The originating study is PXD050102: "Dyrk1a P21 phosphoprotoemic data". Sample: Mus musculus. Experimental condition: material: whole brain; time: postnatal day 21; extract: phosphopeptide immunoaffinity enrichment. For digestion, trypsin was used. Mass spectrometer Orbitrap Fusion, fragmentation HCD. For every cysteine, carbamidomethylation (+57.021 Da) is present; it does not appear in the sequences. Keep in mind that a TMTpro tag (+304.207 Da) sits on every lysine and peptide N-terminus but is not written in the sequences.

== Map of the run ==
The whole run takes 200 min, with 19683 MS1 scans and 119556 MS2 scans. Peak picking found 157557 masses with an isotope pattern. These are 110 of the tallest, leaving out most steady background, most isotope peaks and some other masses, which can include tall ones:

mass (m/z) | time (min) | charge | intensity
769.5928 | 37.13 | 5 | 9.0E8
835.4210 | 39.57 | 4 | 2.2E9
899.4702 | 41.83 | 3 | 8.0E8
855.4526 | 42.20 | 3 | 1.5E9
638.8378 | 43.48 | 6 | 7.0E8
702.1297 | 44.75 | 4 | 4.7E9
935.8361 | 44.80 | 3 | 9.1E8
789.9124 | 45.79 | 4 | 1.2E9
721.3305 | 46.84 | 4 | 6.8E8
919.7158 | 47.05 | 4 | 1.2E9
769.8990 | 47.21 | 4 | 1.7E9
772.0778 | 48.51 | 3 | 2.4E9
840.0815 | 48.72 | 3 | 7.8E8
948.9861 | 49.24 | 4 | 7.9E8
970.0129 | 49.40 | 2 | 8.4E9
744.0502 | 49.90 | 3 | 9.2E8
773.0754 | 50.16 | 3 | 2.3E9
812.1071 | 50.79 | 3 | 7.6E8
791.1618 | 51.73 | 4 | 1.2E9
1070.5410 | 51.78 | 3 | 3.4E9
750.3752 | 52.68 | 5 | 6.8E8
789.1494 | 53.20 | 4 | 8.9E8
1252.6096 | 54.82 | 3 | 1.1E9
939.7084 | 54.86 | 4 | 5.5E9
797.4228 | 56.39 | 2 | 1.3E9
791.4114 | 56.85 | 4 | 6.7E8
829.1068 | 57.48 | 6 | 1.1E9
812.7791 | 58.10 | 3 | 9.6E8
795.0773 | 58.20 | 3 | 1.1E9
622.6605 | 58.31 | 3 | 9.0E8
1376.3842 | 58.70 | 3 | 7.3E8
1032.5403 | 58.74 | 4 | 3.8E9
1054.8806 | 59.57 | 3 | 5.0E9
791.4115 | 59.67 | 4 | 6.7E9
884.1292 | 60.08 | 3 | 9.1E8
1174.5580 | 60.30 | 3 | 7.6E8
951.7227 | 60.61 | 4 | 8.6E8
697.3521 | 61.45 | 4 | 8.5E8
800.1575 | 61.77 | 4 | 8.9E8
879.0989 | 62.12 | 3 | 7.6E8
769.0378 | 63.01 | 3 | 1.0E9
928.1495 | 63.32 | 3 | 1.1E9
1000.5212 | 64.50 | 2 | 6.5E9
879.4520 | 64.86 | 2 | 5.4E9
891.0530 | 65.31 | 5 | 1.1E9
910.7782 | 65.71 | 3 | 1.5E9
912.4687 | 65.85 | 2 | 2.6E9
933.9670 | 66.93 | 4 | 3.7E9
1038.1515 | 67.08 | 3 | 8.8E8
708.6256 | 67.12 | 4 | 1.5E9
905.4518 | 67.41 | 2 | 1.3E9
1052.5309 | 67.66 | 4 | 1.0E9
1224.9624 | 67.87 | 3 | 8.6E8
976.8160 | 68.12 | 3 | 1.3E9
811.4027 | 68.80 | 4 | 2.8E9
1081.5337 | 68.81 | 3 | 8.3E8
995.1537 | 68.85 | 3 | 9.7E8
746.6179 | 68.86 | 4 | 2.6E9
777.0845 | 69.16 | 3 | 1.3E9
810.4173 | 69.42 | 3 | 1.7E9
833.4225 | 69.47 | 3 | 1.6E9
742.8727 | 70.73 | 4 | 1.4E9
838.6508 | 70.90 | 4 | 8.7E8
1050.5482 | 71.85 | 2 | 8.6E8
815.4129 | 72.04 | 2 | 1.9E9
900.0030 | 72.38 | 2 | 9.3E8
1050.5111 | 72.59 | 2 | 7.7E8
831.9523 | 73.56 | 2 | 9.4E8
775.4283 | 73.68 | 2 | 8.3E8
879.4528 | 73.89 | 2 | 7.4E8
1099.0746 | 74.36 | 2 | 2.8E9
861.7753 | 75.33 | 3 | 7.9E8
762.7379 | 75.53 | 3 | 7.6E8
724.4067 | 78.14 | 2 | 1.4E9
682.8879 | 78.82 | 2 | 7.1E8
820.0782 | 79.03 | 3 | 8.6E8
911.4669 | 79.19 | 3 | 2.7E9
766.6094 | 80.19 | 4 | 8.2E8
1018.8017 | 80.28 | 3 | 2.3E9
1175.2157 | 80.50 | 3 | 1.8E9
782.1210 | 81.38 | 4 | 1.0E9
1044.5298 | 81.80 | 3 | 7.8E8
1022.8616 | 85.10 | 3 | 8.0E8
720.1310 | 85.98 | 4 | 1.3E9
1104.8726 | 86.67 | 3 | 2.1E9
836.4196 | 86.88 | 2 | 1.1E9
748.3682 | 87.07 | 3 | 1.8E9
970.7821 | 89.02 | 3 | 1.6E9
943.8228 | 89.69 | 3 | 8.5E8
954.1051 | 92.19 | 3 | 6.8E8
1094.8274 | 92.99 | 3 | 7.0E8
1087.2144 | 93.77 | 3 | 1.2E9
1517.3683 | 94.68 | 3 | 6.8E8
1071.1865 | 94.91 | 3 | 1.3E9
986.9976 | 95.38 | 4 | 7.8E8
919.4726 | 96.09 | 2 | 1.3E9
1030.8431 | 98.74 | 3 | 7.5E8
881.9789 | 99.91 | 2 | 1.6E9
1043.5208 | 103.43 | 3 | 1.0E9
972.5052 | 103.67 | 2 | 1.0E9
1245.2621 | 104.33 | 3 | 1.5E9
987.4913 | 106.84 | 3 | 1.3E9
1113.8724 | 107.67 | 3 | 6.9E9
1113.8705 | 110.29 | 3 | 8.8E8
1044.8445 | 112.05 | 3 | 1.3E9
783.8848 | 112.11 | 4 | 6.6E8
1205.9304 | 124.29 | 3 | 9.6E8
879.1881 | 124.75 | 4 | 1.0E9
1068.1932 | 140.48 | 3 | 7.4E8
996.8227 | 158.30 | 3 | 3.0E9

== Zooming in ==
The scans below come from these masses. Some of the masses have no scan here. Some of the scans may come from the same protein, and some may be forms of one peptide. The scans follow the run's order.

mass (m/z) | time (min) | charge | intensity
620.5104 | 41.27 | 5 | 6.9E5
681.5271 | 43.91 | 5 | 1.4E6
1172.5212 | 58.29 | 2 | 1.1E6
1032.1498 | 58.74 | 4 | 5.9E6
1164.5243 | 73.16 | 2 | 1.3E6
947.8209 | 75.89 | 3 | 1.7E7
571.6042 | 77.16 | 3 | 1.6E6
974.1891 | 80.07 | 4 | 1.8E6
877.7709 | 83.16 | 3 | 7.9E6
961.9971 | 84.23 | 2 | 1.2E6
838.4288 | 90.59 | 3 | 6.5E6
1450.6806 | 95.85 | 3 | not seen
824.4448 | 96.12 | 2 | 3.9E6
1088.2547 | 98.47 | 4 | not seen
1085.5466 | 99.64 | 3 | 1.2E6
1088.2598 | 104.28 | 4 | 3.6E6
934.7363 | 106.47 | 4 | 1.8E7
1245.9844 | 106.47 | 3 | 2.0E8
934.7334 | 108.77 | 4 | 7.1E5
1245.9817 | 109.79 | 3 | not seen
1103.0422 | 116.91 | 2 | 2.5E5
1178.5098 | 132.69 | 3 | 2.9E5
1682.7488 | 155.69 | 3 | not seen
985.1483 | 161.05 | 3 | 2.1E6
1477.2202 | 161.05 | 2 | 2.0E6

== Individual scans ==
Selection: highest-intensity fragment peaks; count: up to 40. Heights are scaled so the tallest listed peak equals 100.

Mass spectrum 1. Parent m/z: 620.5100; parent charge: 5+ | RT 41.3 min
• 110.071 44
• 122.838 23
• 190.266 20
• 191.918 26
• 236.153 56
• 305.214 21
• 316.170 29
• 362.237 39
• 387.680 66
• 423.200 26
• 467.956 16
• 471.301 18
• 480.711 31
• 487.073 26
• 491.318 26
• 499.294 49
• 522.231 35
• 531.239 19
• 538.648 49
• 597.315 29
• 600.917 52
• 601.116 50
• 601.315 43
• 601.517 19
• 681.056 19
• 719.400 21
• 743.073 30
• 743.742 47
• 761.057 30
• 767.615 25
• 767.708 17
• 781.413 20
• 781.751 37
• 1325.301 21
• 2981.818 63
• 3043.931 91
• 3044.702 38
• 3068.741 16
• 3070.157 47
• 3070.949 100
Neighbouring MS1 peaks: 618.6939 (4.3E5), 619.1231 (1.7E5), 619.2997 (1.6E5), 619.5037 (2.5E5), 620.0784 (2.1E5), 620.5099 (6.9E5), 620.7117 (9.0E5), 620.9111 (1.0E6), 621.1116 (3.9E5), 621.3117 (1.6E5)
Possible identities:
1. GHCDADTVSGT(ph)PDRRPLLGEEK - very low, 35%
2. GHCDADTVS(ph)GTPDRRPLLGEEK - very low, 30%
3. GHCDADT(ph)VSGTPDRRPLLGEEK - very low, 25%
The fragments leave the site open.
Protein: Testis-specific Y-encoded-like protein 1 (Tspyl1, O88852)
Peak identities (top candidate): 110.071 = imm(H), 305.214 = intact tag, 362.237 = b1, 387.680 = b4++, 423.200 = b5++, 467.956 = y9+++, 471.301 = a2, 480.711 = b6++, 499.294 = b2, 522.231 = b7-H2O++, 531.239 = b7++, 538.648 = y11+++, 600.917 = parent-H3PO4^5, 601.116 = parent-H3PO4^5 isotope, 601.315 = parent-H3PO4^5 2nd isotope, 601.517 = parent-H3PO4^5 3rd isotope

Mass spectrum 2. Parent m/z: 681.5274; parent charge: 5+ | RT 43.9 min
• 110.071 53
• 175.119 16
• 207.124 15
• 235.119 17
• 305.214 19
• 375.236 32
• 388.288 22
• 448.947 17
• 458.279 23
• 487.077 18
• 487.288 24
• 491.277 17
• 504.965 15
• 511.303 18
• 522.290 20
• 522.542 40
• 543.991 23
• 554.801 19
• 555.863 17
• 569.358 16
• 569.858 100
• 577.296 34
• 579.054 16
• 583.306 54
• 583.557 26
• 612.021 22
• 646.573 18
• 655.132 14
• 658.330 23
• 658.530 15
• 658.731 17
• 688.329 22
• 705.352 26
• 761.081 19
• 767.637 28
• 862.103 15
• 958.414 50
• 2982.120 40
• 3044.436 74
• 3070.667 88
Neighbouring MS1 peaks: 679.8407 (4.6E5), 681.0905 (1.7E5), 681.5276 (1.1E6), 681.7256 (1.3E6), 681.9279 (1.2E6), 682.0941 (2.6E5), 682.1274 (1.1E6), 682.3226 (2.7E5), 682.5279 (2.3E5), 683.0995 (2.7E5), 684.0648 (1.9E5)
Possible identities:
1. GVSGTKPHSAVFGHDEDS(ph)SDQSDLSR - very low, 35%
2. GVSGTKPHSAVFGHDEDSS(ph)DQSDLSR - very low, 30%
3. GVSGTKPHS(ph)AVFGHDEDSSDQSDLSR - very low, 20%
The fragments leave the site open.
Protein: Pecanex-like protein 1 (Pcnx1, Q9QYC1)
Peak identities (top candidate): 110.071 = imm(H), 175.119 = y1, 305.214 = intact tag, 375.236 = y3, 458.279 = b8+++, 487.288 = b9+++, 543.991 = b11+++, 569.858 = b6++, 577.296 = y5, 612.021 = b13+++, 688.329 = y6-NH3, 705.352 = y6

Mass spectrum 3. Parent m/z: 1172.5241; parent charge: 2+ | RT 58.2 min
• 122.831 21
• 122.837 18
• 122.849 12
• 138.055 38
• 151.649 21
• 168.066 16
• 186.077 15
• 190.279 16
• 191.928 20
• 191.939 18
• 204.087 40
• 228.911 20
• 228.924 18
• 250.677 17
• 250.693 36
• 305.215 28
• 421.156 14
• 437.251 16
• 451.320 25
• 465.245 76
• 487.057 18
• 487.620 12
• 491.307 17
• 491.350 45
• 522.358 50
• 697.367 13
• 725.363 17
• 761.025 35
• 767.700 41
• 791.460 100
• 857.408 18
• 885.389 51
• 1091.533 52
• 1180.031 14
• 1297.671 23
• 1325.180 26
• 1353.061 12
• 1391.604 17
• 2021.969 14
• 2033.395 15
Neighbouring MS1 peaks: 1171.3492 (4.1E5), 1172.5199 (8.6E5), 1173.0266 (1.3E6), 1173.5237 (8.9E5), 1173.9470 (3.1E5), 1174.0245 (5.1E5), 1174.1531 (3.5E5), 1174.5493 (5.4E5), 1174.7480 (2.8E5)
Possible identities:
1. CPYCPM(ox)EQS(ph)PGDAK - high, 90%
Protein: E3 ubiquitin-protein ligase RMND5A (Rmnd5a, Q80YQ8)
Peak identities: 305.215 = intact tag, 421.156 = internal-PYC, 437.251 = a1, 451.320 = y1, 465.245 = b1, 522.358 = y2, 697.367 = a3, 725.363 = b3, 791.460 = y5, 885.389 = b4

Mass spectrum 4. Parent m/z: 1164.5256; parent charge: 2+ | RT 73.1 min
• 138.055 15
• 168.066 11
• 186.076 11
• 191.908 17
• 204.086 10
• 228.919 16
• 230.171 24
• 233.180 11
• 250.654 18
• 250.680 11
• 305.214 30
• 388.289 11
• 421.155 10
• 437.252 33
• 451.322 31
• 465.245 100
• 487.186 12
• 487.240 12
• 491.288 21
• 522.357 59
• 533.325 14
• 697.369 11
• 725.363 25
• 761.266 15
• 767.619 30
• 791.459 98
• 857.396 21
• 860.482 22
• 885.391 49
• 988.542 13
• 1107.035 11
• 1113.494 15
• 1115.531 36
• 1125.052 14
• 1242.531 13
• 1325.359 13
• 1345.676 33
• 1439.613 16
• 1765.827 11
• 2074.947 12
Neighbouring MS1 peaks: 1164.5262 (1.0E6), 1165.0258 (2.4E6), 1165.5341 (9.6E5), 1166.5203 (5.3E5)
Relative to scan 3, the neutral mass is about 16.00 Da lighter. Shared peaks include scan 3's b1, b3, b4, y1, y2 and y5.
Possible identities:
1. CPYCPMEQS(ph)PGDAK - very high, 99%
Protein: E3 ubiquitin-protein ligase RMND5A (Rmnd5a, Q80YQ8)
Peak identities: 305.214 = intact tag, 421.155 = internal-PYC, 437.252 = a1, 451.322 = y1, 465.245 = b1, 522.357 = y2, 697.369 = a3, 725.363 = b3, 791.459 = y5, 857.396 = a4, 860.482 = y6-H3PO4, 885.391 = b4, 988.542 = y7-H3PO4, 1113.494 = b6, 1115.531 = parent-H3PO4++, 1242.531 = b7, 1345.676 = y10-H3PO4, 1439.613 = b9-H3PO4, 1765.827 = y13-H3PO4

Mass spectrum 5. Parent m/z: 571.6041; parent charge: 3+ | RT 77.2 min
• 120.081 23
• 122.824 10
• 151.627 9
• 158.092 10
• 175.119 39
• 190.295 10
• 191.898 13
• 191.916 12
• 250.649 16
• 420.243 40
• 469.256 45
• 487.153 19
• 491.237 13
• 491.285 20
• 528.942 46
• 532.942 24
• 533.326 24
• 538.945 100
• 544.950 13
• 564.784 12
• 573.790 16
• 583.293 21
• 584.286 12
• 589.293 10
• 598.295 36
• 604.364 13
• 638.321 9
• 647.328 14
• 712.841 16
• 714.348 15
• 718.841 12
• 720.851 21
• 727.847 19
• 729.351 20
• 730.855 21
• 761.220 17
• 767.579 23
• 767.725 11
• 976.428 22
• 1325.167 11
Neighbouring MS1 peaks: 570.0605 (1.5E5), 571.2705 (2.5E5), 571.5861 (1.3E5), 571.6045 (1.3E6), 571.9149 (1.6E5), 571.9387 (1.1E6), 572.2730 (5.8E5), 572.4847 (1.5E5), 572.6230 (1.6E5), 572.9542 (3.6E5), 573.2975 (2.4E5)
Possible identities:
1. DLASS(ph)RDDFFR - low, 50%
2. DLAS(ph)SRDDFFR - low, 45%
The fragments leave the site open.
Protein: Protein FAM171A2 (Fam171a2, A2A699)
Peak identities (top candidate): 120.081 = imm(F), 158.092 = y1-NH3, 175.119 = y1, 420.243 = b1, 469.256 = y3, 533.326 = b2, 538.945 = parent-H3PO4+++, 573.790 = b8-H3PO4++, 584.286 = y4, 598.295 = y10-H3PO4++, 604.364 = b3, 647.328 = b9-H3PO4++, 720.851 = b10-H3PO4++

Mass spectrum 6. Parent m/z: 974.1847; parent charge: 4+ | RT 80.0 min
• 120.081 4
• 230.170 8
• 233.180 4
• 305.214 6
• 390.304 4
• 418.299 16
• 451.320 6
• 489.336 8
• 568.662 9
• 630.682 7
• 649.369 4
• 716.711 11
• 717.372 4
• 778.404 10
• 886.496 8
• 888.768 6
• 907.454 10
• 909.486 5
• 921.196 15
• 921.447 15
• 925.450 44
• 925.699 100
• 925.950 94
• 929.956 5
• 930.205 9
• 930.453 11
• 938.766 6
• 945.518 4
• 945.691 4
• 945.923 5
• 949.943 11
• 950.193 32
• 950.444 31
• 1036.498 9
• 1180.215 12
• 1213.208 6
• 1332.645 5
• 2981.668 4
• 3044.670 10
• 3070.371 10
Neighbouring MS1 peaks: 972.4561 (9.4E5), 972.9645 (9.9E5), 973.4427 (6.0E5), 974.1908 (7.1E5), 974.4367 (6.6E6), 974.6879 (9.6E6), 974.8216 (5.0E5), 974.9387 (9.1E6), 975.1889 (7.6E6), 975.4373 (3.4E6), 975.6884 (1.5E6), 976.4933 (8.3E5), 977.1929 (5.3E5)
Possible identities:
1. IACEEEFS(ph)DS(ph)DEEGEGGRKNSSNFK - moderate, 70%
Protein: Histone deacetylase 1 (Hdac1, O09106), if the peptide is right
Peak identities: 120.081 = imm(F), 305.214 = intact tag, 390.304 = a1, 418.299 = b1, 451.320 = y1, 489.336 = b2, 649.369 = b3, 778.404 = b4, 886.496 = y5, 907.454 = b5, 1036.498 = b6

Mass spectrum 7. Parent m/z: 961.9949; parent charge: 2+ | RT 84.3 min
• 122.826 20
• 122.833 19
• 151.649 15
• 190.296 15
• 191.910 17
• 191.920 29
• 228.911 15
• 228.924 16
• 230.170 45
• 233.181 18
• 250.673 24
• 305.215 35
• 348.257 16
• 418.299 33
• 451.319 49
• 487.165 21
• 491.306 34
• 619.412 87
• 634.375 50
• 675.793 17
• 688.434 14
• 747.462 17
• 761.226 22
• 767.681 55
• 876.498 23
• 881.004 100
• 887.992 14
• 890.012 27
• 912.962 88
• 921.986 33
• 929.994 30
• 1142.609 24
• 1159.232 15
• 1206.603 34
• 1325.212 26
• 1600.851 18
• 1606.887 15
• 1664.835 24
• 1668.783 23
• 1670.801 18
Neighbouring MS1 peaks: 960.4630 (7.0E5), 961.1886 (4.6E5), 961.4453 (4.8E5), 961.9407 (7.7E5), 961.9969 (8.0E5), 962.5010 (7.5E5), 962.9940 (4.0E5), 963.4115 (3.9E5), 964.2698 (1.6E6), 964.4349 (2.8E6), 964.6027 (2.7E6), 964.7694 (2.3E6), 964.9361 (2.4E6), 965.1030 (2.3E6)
Possible identities:
1. LTDLEM(ox)NS(ph)PAK - very high, 99%
Protein: Isoform 3 of Rab11 family-interacting protein 3 (Rab11fip3, Q8CHD8-3)
Peak identities: 305.215 = intact tag, 418.299 = b1, 451.319 = y1, 619.412 = y3, 634.375 = b3, 688.434 = y4-H3PO4, 747.462 = b4, 876.498 = b5, 929.994 = parent-CH4SO++, 1206.603 = b8-H3PO4

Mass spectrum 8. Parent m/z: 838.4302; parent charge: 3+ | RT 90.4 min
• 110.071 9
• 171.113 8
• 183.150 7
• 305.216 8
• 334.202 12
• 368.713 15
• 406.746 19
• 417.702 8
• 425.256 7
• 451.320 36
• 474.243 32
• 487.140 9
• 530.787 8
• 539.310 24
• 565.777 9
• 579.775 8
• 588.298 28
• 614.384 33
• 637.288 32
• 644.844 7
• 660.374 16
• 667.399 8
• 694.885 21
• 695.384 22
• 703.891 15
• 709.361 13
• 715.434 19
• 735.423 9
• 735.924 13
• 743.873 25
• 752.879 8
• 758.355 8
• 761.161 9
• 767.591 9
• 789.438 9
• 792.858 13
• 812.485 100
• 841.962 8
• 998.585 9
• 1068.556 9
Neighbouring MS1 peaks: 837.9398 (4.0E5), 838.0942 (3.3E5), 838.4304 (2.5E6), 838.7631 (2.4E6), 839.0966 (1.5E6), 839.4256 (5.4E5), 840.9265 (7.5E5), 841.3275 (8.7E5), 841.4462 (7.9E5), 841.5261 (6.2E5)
Possible identities:
1. RHS(ph)S(ph)LIDIESVPTYK - very high, 99%
Protein: RAS guanyl-releasing protein 2 (Rasgrp2, Q9QUG9)
Peak identities: 110.071 = imm(H), 305.216 = intact tag, 334.202 = b3-H3PO4++, 406.746 = y4++, 417.702 = b4-H3PO4++, 451.320 = y1, 474.243 = b5-H3PO4++, 530.787 = b6-H3PO4++, 579.775 = b6++, 588.298 = b7-H3PO4++, 614.384 = y2, 637.288 = b7++, 644.844 = b8-H3PO4++, 667.399 = b3-H3PO4, 709.361 = b9-H3PO4++, 715.434 = y3, 752.879 = b10-H3PO4++, 758.355 = b9++, 792.858 = b10-H2O++, 812.485 = y4, 998.585 = y6

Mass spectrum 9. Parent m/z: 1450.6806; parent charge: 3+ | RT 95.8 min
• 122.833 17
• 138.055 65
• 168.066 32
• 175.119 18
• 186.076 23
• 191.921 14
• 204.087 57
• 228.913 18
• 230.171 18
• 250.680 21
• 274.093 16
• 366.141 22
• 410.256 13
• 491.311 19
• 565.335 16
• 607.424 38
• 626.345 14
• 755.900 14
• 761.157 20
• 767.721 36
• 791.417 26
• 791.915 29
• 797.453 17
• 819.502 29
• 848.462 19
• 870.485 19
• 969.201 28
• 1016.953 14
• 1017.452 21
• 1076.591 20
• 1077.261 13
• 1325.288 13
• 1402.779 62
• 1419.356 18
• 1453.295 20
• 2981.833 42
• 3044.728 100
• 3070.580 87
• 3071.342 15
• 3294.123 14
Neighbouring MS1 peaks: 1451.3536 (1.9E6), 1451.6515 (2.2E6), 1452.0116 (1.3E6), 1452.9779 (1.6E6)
Possible identities:
1. M(ox)LPHAPGVQMQAIPEDAIPEES(ph)GDEDEEDPDKR - high, 90%
Protein: Histone deacetylase 1 (Hdac1, O09106)
Peak identities: 175.119 = y1, 410.256 = y4++, 565.335 = b2, 607.424 = y2, 626.345 = b9++, 755.900 = b11++, 791.417 = b12++, 791.915 = b12++ isotope, 819.502 = y4, 870.485 = b5, 1016.953 = y15-H3PO4++, 1017.452 = y15-H3PO4++ isotope

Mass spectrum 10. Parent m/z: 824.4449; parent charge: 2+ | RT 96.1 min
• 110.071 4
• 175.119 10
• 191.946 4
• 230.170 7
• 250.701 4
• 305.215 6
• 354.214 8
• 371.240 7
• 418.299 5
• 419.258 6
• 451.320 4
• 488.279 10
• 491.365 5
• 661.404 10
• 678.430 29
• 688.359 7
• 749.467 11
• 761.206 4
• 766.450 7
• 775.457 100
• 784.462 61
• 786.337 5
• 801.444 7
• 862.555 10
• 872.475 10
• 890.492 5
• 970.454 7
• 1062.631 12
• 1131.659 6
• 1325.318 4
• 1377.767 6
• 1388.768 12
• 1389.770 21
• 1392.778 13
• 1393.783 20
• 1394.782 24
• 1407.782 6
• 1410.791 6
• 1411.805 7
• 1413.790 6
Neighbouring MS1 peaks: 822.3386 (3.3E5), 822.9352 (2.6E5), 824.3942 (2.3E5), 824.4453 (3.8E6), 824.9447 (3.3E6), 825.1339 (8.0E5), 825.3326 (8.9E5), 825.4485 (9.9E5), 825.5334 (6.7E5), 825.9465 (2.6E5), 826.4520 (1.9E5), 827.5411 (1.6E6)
Possible identities:
1. NS(ph)AEIAPPLPVR - very high, 99%
Protein: Dedicator of cytokinesis protein 5 (Dock5, B2RY04)
Peak identities: 175.119 = y1, 305.215 = intact tag, 354.214 = y3-NH3, 371.240 = y3, 419.258 = b1, 488.279 = b2-H3PO4, 661.404 = y6-NH3, 678.430 = y6, 688.359 = b4-H3PO4, 749.467 = y7, 775.457 = parent-H3PO4++, 786.337 = b4, 801.444 = b5-H3PO4, 862.555 = y8, 872.475 = b6-H3PO4, 970.454 = b6, 1062.631 = y10, 1131.659 = y11-H3PO4

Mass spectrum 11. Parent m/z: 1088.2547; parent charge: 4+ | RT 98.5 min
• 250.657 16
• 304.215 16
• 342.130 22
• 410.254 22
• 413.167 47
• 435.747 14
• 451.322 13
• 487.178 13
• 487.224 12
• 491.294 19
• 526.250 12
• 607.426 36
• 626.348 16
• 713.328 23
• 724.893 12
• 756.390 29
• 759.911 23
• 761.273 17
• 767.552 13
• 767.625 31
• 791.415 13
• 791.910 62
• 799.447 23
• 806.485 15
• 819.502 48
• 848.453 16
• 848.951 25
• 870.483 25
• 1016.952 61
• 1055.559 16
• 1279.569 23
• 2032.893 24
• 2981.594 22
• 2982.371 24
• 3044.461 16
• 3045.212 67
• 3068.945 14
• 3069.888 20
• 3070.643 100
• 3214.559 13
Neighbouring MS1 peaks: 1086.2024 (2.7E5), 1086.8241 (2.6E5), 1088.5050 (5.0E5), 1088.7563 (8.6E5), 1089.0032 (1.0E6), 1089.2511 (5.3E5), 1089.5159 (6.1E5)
The same neutral mass as scan 9, at another charge, but 3 min later. Shared peaks include scan 9's b5, b9++, b12++, y2, y4 and y4++.
Possible identities:
1. M(ox)LPHAPGVQMQAIPEDAIPEES(ph)GDEDEEDPDKR - high, 90%
Protein: Histone deacetylase 1 (Hdac1, O09106)
Peak identities: 304.215 = y2++, 342.130 = internal-PED, 410.254 = y4++, 413.167 = internal-PEDA, 435.747 = b5++, 526.250 = internal-PEDAI, 607.426 = y2, 626.348 = b9++, 791.415 = b12++, 799.447 = b4, 806.485 = b5-CH4SO, 819.502 = y4, 870.483 = b5, 1016.952 = y15-H3PO4++, 1279.569 = y20-H3PO4++, 2032.893 = y15-H3PO4

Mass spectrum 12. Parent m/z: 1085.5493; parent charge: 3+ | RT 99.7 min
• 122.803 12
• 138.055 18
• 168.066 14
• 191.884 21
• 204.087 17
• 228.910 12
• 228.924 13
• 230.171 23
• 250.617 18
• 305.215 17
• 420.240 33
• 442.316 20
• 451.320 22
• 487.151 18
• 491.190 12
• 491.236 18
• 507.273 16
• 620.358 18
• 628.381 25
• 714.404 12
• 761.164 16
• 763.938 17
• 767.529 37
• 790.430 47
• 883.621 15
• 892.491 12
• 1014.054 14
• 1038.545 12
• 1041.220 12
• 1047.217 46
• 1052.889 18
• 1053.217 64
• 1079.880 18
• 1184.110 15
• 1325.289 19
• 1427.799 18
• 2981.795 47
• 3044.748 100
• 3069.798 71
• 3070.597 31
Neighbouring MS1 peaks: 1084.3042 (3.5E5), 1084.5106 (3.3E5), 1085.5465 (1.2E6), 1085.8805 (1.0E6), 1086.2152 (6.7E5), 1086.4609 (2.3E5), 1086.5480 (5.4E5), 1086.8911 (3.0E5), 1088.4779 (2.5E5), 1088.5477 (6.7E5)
Possible identities:
1. DSLTS(ph)PEDELGAEVGDEAGDKK - moderate, 80%
2. DSLT(ph)SPEDELGAEVGDEAGDKK - very low, 5%
The fragments leave the site open.
Protein: Protein FAM171A2 (Fam171a2, A2A699)
Peak identities (top candidate): 305.215 = intact tag, 420.240 = b1, 442.316 = y2++, 451.320 = y1, 507.273 = b2, 620.358 = b3, 628.381 = y6++, 714.404 = y8++, 763.938 = y9++, 790.430 = b5-H3PO4, 883.621 = y2, 892.491 = y12++, 1052.889 = parent-H3PO4+++, 1053.217 = parent-H3PO4+++ isotope, 1184.110 = y17++, 1427.799 = y8

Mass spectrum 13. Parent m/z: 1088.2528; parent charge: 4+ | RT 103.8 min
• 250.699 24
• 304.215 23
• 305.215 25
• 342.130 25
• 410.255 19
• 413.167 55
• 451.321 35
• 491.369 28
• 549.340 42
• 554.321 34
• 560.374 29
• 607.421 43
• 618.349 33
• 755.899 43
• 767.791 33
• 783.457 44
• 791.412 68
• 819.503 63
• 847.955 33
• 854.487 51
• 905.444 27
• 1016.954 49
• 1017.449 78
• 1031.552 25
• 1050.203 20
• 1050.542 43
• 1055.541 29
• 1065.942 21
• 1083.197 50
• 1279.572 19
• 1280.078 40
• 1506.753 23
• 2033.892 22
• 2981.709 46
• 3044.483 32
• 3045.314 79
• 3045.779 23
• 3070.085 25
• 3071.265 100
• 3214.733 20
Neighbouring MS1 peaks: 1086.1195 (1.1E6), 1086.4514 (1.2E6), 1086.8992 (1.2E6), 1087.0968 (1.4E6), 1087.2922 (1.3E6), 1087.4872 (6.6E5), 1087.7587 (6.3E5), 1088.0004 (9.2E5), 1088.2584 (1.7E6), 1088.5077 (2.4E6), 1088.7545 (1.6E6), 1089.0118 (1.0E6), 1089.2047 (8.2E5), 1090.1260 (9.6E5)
Same precursor as scan 11, but 5 min later. A modification may sit on another residue here, which would move the fragments between the two sites. The peaks in common include that scan's b12++, y2, y2++, y4 and y4++.
Possible identities:
1. MLPHAPGVQM(ox)QAIPEDAIPEES(ph)GDEDEEDPDKR - high, 90%
Protein: Histone deacetylase 1 (Hdac1, O09106)
Peak identities: 304.215 = y2++, 305.215 = intact tag, 342.130 = internal-PED, 410.255 = y4++, 413.167 = internal-PEDA, 549.340 = b2, 554.321 = b8++, 607.421 = y2, 618.349 = b9++, 755.899 = b11++, 783.457 = b4, 791.412 = b12++, 819.503 = y4, 847.955 = b13++, 854.487 = b5, 1016.954 = y15-H3PO4++, 1017.449 = y15-H3PO4++ isotope, 1065.942 = y15++, 1279.572 = y20-H3PO4++, 1280.078 = y20-H3PO4++ isotope

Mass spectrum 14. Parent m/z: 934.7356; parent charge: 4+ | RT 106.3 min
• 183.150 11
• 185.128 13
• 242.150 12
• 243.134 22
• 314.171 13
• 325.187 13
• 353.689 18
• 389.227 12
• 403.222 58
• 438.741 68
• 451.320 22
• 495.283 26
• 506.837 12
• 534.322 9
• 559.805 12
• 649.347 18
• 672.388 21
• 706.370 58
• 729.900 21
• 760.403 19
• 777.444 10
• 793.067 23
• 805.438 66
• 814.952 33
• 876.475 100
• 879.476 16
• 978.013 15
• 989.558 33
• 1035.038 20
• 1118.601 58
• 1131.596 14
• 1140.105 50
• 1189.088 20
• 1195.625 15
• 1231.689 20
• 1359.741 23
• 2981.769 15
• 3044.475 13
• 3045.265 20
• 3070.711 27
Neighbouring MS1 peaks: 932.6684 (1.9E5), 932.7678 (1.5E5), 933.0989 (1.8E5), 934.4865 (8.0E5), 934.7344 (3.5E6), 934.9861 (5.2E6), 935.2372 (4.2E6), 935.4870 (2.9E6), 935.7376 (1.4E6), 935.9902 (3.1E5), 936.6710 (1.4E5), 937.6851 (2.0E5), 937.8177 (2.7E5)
Possible identities:
1. TQDGVALEIQPLNS(ph)QEGLDSEDKEK - very high, 99%
Protein: Plasma membrane calcium-transporting ATPase 4 (Atp2b4, Q6Q477)
Peak identities: 185.128 = internal-AL, 242.150 = internal-IQ, 243.134 = internal-LE, 314.171 = internal-ALE, 325.187 = internal-PLN, 451.320 = y1, 506.837 = y3++, 534.322 = b2, 649.347 = b3, 672.388 = y6++, 706.370 = b4, 729.900 = y7++, 777.444 = y8-H2O++, 793.067 = y15+++, 805.438 = b5, 814.952 = y9++, 876.475 = b6, 879.476 = y10++, 978.013 = y12-H3PO4++, 989.558 = b7, 1035.038 = y13-H3PO4++, 1118.601 = b8, 1140.105 = y15-H3PO4++, 1189.088 = y15++, 1231.689 = b9, 1359.741 = b10

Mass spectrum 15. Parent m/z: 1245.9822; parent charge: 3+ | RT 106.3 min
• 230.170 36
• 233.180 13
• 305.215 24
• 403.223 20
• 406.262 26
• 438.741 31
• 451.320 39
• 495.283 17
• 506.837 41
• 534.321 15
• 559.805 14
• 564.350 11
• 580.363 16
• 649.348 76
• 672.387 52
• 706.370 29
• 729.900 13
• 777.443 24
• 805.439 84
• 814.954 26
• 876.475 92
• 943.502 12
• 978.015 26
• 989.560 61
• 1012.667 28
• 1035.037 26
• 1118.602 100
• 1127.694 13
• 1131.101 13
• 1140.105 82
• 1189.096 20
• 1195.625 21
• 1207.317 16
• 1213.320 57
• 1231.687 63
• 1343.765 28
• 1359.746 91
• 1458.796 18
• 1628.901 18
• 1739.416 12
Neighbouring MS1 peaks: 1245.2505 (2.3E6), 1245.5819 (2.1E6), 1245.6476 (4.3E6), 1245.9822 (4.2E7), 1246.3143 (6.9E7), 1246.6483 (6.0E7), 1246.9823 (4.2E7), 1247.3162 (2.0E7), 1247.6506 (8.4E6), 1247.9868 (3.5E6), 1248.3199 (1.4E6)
Same neutral mass as scan 14, in a different charge state and at about the same time. Shared peaks include scan 14's b9, b10, y1, y3++, y6++, y7++, y9++ and y15++.
Possible identities:
1. TQDGVALEIQPLNS(ph)QEGLDSEDKEK - very high, 99%
Protein: Plasma membrane calcium-transporting ATPase 4 (Atp2b4, Q6Q477)
Peak identities: 305.215 = intact tag, 406.262 = b1, 451.320 = y1, 506.837 = y3++, 534.321 = b2, 564.350 = y4++, 580.363 = y2, 649.348 = b3, 672.387 = y6++, 706.370 = b4, 729.900 = y7++, 777.443 = y8-H2O++, 805.439 = b5, 814.954 = y9++, 876.475 = b6, 943.502 = y11++, 978.015 = y12-H3PO4++, 989.560 = b7, 1012.667 = y3, 1035.037 = y13-H3PO4++, 1118.602 = b8, 1127.694 = y4, 1140.105 = y15-H3PO4++, 1189.096 = y15++, 1213.320 = parent-H3PO4+++, 1231.687 = b9, 1343.765 = y6, 1359.746 = b10, 1458.796 = y7, 1628.901 = y9

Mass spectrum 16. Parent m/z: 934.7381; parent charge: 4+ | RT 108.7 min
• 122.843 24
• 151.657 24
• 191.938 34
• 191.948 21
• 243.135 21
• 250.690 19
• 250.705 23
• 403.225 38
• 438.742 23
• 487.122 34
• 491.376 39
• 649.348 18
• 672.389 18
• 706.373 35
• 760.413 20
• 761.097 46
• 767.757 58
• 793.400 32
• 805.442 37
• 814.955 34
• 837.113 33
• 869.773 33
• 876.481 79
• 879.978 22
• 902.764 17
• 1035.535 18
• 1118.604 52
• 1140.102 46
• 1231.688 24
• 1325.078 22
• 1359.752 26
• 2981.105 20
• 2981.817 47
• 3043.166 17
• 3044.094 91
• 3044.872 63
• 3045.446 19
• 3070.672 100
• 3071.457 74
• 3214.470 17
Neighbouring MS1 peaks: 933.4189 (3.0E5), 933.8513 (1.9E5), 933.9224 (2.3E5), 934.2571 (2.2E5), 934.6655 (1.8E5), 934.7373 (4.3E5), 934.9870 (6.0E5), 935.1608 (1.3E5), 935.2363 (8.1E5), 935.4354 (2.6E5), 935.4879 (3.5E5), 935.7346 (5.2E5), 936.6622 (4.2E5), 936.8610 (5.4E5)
Same neutral mass as scan 15, in a different charge state, but 2 min later. The peaks in common include scan 15's b4, b5, b6, b8, b9, b10, y6++ and y9++.
Possible identities:
1. TQDGVALEIQPLNS(ph)QEGLDSEDKEK - high, 90%
Protein: Plasma membrane calcium-transporting ATPase 4 (Atp2b4, Q6Q477)
Peak identities: 649.348 = b3, 672.389 = y6++, 706.373 = b4, 805.442 = b5, 814.955 = y9++, 876.481 = b6, 1118.604 = b8, 1140.102 = y15-H3PO4++, 1231.688 = b9, 1359.752 = b10

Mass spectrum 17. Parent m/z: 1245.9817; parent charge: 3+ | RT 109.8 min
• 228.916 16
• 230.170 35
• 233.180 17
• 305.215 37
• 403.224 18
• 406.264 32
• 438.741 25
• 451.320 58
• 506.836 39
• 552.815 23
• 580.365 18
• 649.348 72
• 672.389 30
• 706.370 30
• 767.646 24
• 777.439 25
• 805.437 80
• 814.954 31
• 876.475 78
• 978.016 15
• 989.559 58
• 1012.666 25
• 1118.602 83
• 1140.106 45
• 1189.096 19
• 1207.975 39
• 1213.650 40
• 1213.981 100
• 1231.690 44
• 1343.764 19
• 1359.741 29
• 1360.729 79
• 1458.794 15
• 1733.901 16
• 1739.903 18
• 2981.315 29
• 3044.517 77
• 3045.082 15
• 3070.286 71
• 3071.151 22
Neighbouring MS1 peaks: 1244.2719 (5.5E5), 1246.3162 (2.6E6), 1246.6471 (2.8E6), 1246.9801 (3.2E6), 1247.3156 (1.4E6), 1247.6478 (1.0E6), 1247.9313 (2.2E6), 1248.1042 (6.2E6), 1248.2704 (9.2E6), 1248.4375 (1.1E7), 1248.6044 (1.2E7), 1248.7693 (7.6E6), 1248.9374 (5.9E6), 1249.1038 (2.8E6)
The same neutral mass as scan 16, at another charge. The peaks in common include that scan's b4, b5, b6, b8, b9, b10, y6++ and y9++.
Possible identities:
1. TQDGVALEIQPLNS(ph)QEGLDSEDKEK - very high, 99%
Protein: Plasma membrane calcium-transporting ATPase 4 (Atp2b4, Q6Q477)
Peak identities: 305.215 = intact tag, 406.264 = b1, 451.320 = y1, 506.836 = y3++, 580.365 = y2, 649.348 = b3, 672.389 = y6++, 706.370 = b4, 777.439 = y8-H2O++, 805.437 = b5, 814.954 = y9++, 876.475 = b6, 978.016 = y12-H3PO4++, 989.559 = b7, 1012.666 = y3, 1118.602 = b8, 1140.106 = y15-H3PO4++, 1189.096 = y15++, 1231.690 = b9, 1343.764 = y6, 1359.741 = b10, 1458.794 = y7

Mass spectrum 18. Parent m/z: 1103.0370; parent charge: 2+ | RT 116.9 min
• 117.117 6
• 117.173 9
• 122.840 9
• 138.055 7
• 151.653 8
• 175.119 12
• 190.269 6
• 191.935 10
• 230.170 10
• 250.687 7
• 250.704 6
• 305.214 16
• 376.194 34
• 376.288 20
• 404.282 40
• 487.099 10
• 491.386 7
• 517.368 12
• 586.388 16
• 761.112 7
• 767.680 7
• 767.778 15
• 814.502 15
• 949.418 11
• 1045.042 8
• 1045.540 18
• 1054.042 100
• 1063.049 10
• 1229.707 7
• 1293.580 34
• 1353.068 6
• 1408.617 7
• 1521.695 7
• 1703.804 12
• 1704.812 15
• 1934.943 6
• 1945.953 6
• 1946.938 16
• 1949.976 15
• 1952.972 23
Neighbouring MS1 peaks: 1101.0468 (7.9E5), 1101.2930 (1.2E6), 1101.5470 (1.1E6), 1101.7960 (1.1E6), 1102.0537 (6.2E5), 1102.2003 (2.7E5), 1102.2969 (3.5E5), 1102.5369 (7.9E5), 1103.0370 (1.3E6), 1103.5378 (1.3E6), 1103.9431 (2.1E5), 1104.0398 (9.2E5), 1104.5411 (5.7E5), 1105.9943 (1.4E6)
Possible identities:
1. VLS(ph)LDSGTVACLNDSNR - very high, 99%
Protein: Pecanex-like protein 1 (Pcnx1, Q9QYC1)
Peak identities: 175.119 = y1, 305.214 = intact tag, 376.194 = y3, 376.288 = a1, 404.282 = b1, 517.368 = b2, 586.388 = b3-H3PO4, 814.502 = b5-H3PO4, 949.418 = y8, 1054.042 = parent-H3PO4++, 1229.707 = b10-H3PO4, 1293.580 = y12, 1408.617 = y13, 1521.695 = y14, 1703.804 = y16-H3PO4, 1704.812 = y16-H3PO4 isotope

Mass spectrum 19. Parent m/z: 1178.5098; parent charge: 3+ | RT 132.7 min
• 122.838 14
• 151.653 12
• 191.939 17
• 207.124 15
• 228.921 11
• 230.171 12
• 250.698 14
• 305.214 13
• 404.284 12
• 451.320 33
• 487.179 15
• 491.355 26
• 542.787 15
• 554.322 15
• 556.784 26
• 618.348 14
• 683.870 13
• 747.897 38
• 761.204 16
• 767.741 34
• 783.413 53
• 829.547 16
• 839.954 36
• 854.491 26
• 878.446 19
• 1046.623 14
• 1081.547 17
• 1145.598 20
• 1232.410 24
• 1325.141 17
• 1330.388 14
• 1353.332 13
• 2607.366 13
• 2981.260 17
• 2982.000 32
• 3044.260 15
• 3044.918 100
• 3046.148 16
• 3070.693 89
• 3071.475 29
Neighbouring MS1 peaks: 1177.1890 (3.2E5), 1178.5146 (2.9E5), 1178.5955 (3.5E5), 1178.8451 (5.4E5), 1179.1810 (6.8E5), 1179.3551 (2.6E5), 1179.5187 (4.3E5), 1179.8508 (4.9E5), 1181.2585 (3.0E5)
Relative to scan 13, this peptide measures about 816.47 Da lighter. The peaks in common include scan 13's b5, b8++ and b9++.
Possible identities:
1. MLPHAPGVQMQAIPEDAIPEES(ph)GDEDEED - high, 90%
Protein: Histone deacetylase 1 (Hdac1, O09106)
Peak identities: 305.214 = intact tag, 554.322 = b8++, 618.348 = b9++, 683.870 = b10++, 747.897 = b11++, 783.413 = b12++, 839.954 = b13++, 854.491 = b5, 1232.410 = y11-H3PO4, 1330.388 = y11

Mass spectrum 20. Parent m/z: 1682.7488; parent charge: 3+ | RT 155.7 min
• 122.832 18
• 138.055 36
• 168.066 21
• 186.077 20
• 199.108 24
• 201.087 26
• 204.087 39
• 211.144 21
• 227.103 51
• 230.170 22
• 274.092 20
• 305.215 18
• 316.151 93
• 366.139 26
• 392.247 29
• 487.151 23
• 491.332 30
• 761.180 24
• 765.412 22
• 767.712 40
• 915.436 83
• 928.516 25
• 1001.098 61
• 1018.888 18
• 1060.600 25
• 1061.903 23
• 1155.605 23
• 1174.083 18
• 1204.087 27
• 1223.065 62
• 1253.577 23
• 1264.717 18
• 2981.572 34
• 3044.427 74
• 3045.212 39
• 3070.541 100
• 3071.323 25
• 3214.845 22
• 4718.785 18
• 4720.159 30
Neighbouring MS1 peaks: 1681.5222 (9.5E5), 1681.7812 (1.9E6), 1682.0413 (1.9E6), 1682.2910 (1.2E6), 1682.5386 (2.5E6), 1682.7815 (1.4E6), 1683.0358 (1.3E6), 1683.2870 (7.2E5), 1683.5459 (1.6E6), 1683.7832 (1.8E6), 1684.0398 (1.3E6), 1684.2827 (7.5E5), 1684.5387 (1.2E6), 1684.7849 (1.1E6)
Possible identities: no confident match

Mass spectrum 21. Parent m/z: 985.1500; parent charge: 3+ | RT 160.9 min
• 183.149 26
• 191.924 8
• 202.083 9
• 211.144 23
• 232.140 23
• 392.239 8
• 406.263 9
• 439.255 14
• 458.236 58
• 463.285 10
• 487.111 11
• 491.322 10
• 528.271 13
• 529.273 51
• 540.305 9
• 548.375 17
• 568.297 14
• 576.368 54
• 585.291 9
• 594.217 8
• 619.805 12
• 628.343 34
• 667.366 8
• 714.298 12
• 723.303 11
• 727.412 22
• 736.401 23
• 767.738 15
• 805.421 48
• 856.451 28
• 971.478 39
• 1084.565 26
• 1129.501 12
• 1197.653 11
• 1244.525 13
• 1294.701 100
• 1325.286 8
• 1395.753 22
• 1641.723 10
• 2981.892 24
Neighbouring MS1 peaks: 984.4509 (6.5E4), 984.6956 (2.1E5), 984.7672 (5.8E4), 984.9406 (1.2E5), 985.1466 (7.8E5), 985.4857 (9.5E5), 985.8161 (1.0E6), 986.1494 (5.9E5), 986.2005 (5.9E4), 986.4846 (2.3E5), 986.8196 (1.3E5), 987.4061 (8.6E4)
Possible identities:
1. TGLCS(ph)PEDNSLTPLLDEVVAPEGR - very high, 99%
Protein: Protein FAM171A2 (Fam171a2, A2A699)
Peak identities: 183.149 = internal-PL-CO, 202.083 = internal-NS, 211.144 = internal-PL, 232.140 = y2, 406.263 = b1, 439.255 = internal-PLLD, 458.236 = y4, 463.285 = b2, 529.273 = y5, 548.375 = a3, 568.297 = internal-PLLDE, 576.368 = b3, 628.343 = y6, 667.366 = internal-PLLDEV, 727.412 = y7, 736.401 = b4, 805.421 = b5-H3PO4, 856.451 = y8, 971.478 = y9, 1084.565 = y10, 1129.501 = b7, 1197.653 = y11, 1244.525 = b8, 1294.701 = y12, 1395.753 = y13, 1641.723 = b12-H2O

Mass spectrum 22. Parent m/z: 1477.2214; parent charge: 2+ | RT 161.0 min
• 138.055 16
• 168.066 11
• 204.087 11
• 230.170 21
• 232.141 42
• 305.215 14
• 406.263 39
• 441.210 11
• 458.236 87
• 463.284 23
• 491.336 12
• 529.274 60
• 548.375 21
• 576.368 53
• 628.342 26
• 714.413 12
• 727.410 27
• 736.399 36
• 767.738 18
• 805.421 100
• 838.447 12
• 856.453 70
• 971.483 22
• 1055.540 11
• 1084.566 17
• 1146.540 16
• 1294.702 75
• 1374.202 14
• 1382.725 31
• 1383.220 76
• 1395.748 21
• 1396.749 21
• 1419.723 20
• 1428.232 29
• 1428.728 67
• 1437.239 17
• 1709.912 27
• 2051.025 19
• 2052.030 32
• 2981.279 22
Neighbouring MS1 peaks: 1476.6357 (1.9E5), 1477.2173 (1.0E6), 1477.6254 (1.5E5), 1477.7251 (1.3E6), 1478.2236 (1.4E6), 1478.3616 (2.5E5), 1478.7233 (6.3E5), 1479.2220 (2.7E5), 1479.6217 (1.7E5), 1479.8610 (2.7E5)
The same neutral mass as scan 21, at another charge and at about the same time. Recurring here: that scan's y5, y6, y7, y8, y9, y10, y12 and y13.
Possible identities:
1. TGLCS(ph)PEDNSLTPLLDEVVAPEGR - very high, 99%
Protein: Protein FAM171A2 (Fam171a2, A2A699)
Peak identities: 232.141 = y2, 305.215 = intact tag, 406.263 = b1, 441.210 = y4-NH3, 458.236 = y4, 463.284 = b2, 529.274 = y5, 548.375 = a3, 576.368 = b3, 628.342 = y6, 727.410 = y7, 736.399 = b4, 805.421 = b5-H3PO4, 838.447 = y8-H2O, 856.453 = y8, 971.483 = y9, 1084.566 = y10, 1146.540 = b8-H3PO4, 1294.702 = y12, 1395.748 = y13, 1396.749 = y13 isotope, 1428.232 = parent-H3PO4++, 1428.728 = parent-H3PO4++ isotope, 1709.912 = y16, 2051.025 = y19, 2052.030 = y19 isotope

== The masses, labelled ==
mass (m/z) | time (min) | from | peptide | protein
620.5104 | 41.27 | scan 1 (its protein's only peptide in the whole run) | GHCDADTVSGT(ph)PDRRPLLGEEK (site uncertain) | Tspyl1 (rests on one peptide)
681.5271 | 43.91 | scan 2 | GVSGTKPHSAVFGHDEDS(ph)SDQSDLSR (site uncertain) | Pcnx1
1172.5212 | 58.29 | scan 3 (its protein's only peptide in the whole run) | CPYCPM(ox)EQS(ph)PGDAK | Rmnd5a (rests on one peptide)
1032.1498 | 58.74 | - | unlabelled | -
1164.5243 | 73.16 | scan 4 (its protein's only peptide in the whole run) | CPYCPMEQS(ph)PGDAK | Rmnd5a (rests on one peptide)
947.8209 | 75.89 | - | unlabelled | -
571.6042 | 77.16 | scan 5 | DLASS(ph)RDDFFR (site uncertain) | Fam171a2
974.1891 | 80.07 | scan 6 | IACEEEFS(ph)DS(ph)DEEGEGGRKNSSNFK (uncertain) | Hdac1, if the peptide is right
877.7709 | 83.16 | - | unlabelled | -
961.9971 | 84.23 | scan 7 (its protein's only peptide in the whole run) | LTDLEM(ox)NS(ph)PAK | Rab11fip3 (rests on one peptide)
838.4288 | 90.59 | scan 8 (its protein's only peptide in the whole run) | RHS(ph)S(ph)LIDIESVPTYK | Rasgrp2 (rests on one peptide)
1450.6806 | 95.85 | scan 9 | M(ox)LPHAPGVQMQAIPEDAIPEES(ph)GDEDEEDPDKR | Hdac1
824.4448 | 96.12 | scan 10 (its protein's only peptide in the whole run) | NS(ph)AEIAPPLPVR | Dock5 (rests on one peptide)
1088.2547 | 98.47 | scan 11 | M(ox)LPHAPGVQMQAIPEDAIPEES(ph)GDEDEEDPDKR | Hdac1
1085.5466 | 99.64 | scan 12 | DSLTS(ph)PEDELGAEVGDEAGDKK (site uncertain) | Fam171a2
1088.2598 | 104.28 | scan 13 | MLPHAPGVQM(ox)QAIPEDAIPEES(ph)GDEDEEDPDKR | Hdac1
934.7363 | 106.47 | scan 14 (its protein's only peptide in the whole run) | TQDGVALEIQPLNS(ph)QEGLDSEDKEK | Atp2b4 (rests on one peptide)
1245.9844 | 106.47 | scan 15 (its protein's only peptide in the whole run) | TQDGVALEIQPLNS(ph)QEGLDSEDKEK | Atp2b4 (rests on one peptide)
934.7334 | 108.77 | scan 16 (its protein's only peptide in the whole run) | TQDGVALEIQPLNS(ph)QEGLDSEDKEK | Atp2b4 (rests on one peptide)
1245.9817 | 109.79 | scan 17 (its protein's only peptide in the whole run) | TQDGVALEIQPLNS(ph)QEGLDSEDKEK | Atp2b4 (rests on one peptide)
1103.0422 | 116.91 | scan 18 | VLS(ph)LDSGTVACLNDSNR | Pcnx1
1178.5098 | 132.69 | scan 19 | MLPHAPGVQMQAIPEDAIPEES(ph)GDEDEED | Hdac1
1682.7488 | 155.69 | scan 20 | unlabelled | -
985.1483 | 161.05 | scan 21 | TGLCS(ph)PEDNSLTPLLDEVVAPEGR | Fam171a2
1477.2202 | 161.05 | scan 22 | TGLCS(ph)PEDNSLTPLLDEVVAPEGR | Fam171a2

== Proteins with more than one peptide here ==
- Scans 2 and 18: 2 peptides of Pecanex-like protein 1 (Pcnx1, Q9QYC1). These scans cover residues 588-613 and 693-709 of its 2344 residues.
- Scans 5, 12, 21 and 22: 3 peptides of Protein FAM171A2 (Fam171a2, A2A699). These scans cover residues 406-416, 735-758 and 784-805 of its 822 residues.
- Scans 9, 11, 13 and 19: 2 peptides of Histone deacetylase 1 (Hdac1, O09106). These scans cover residues 372-404 of its 482 residues. Scan 6 may belong here too.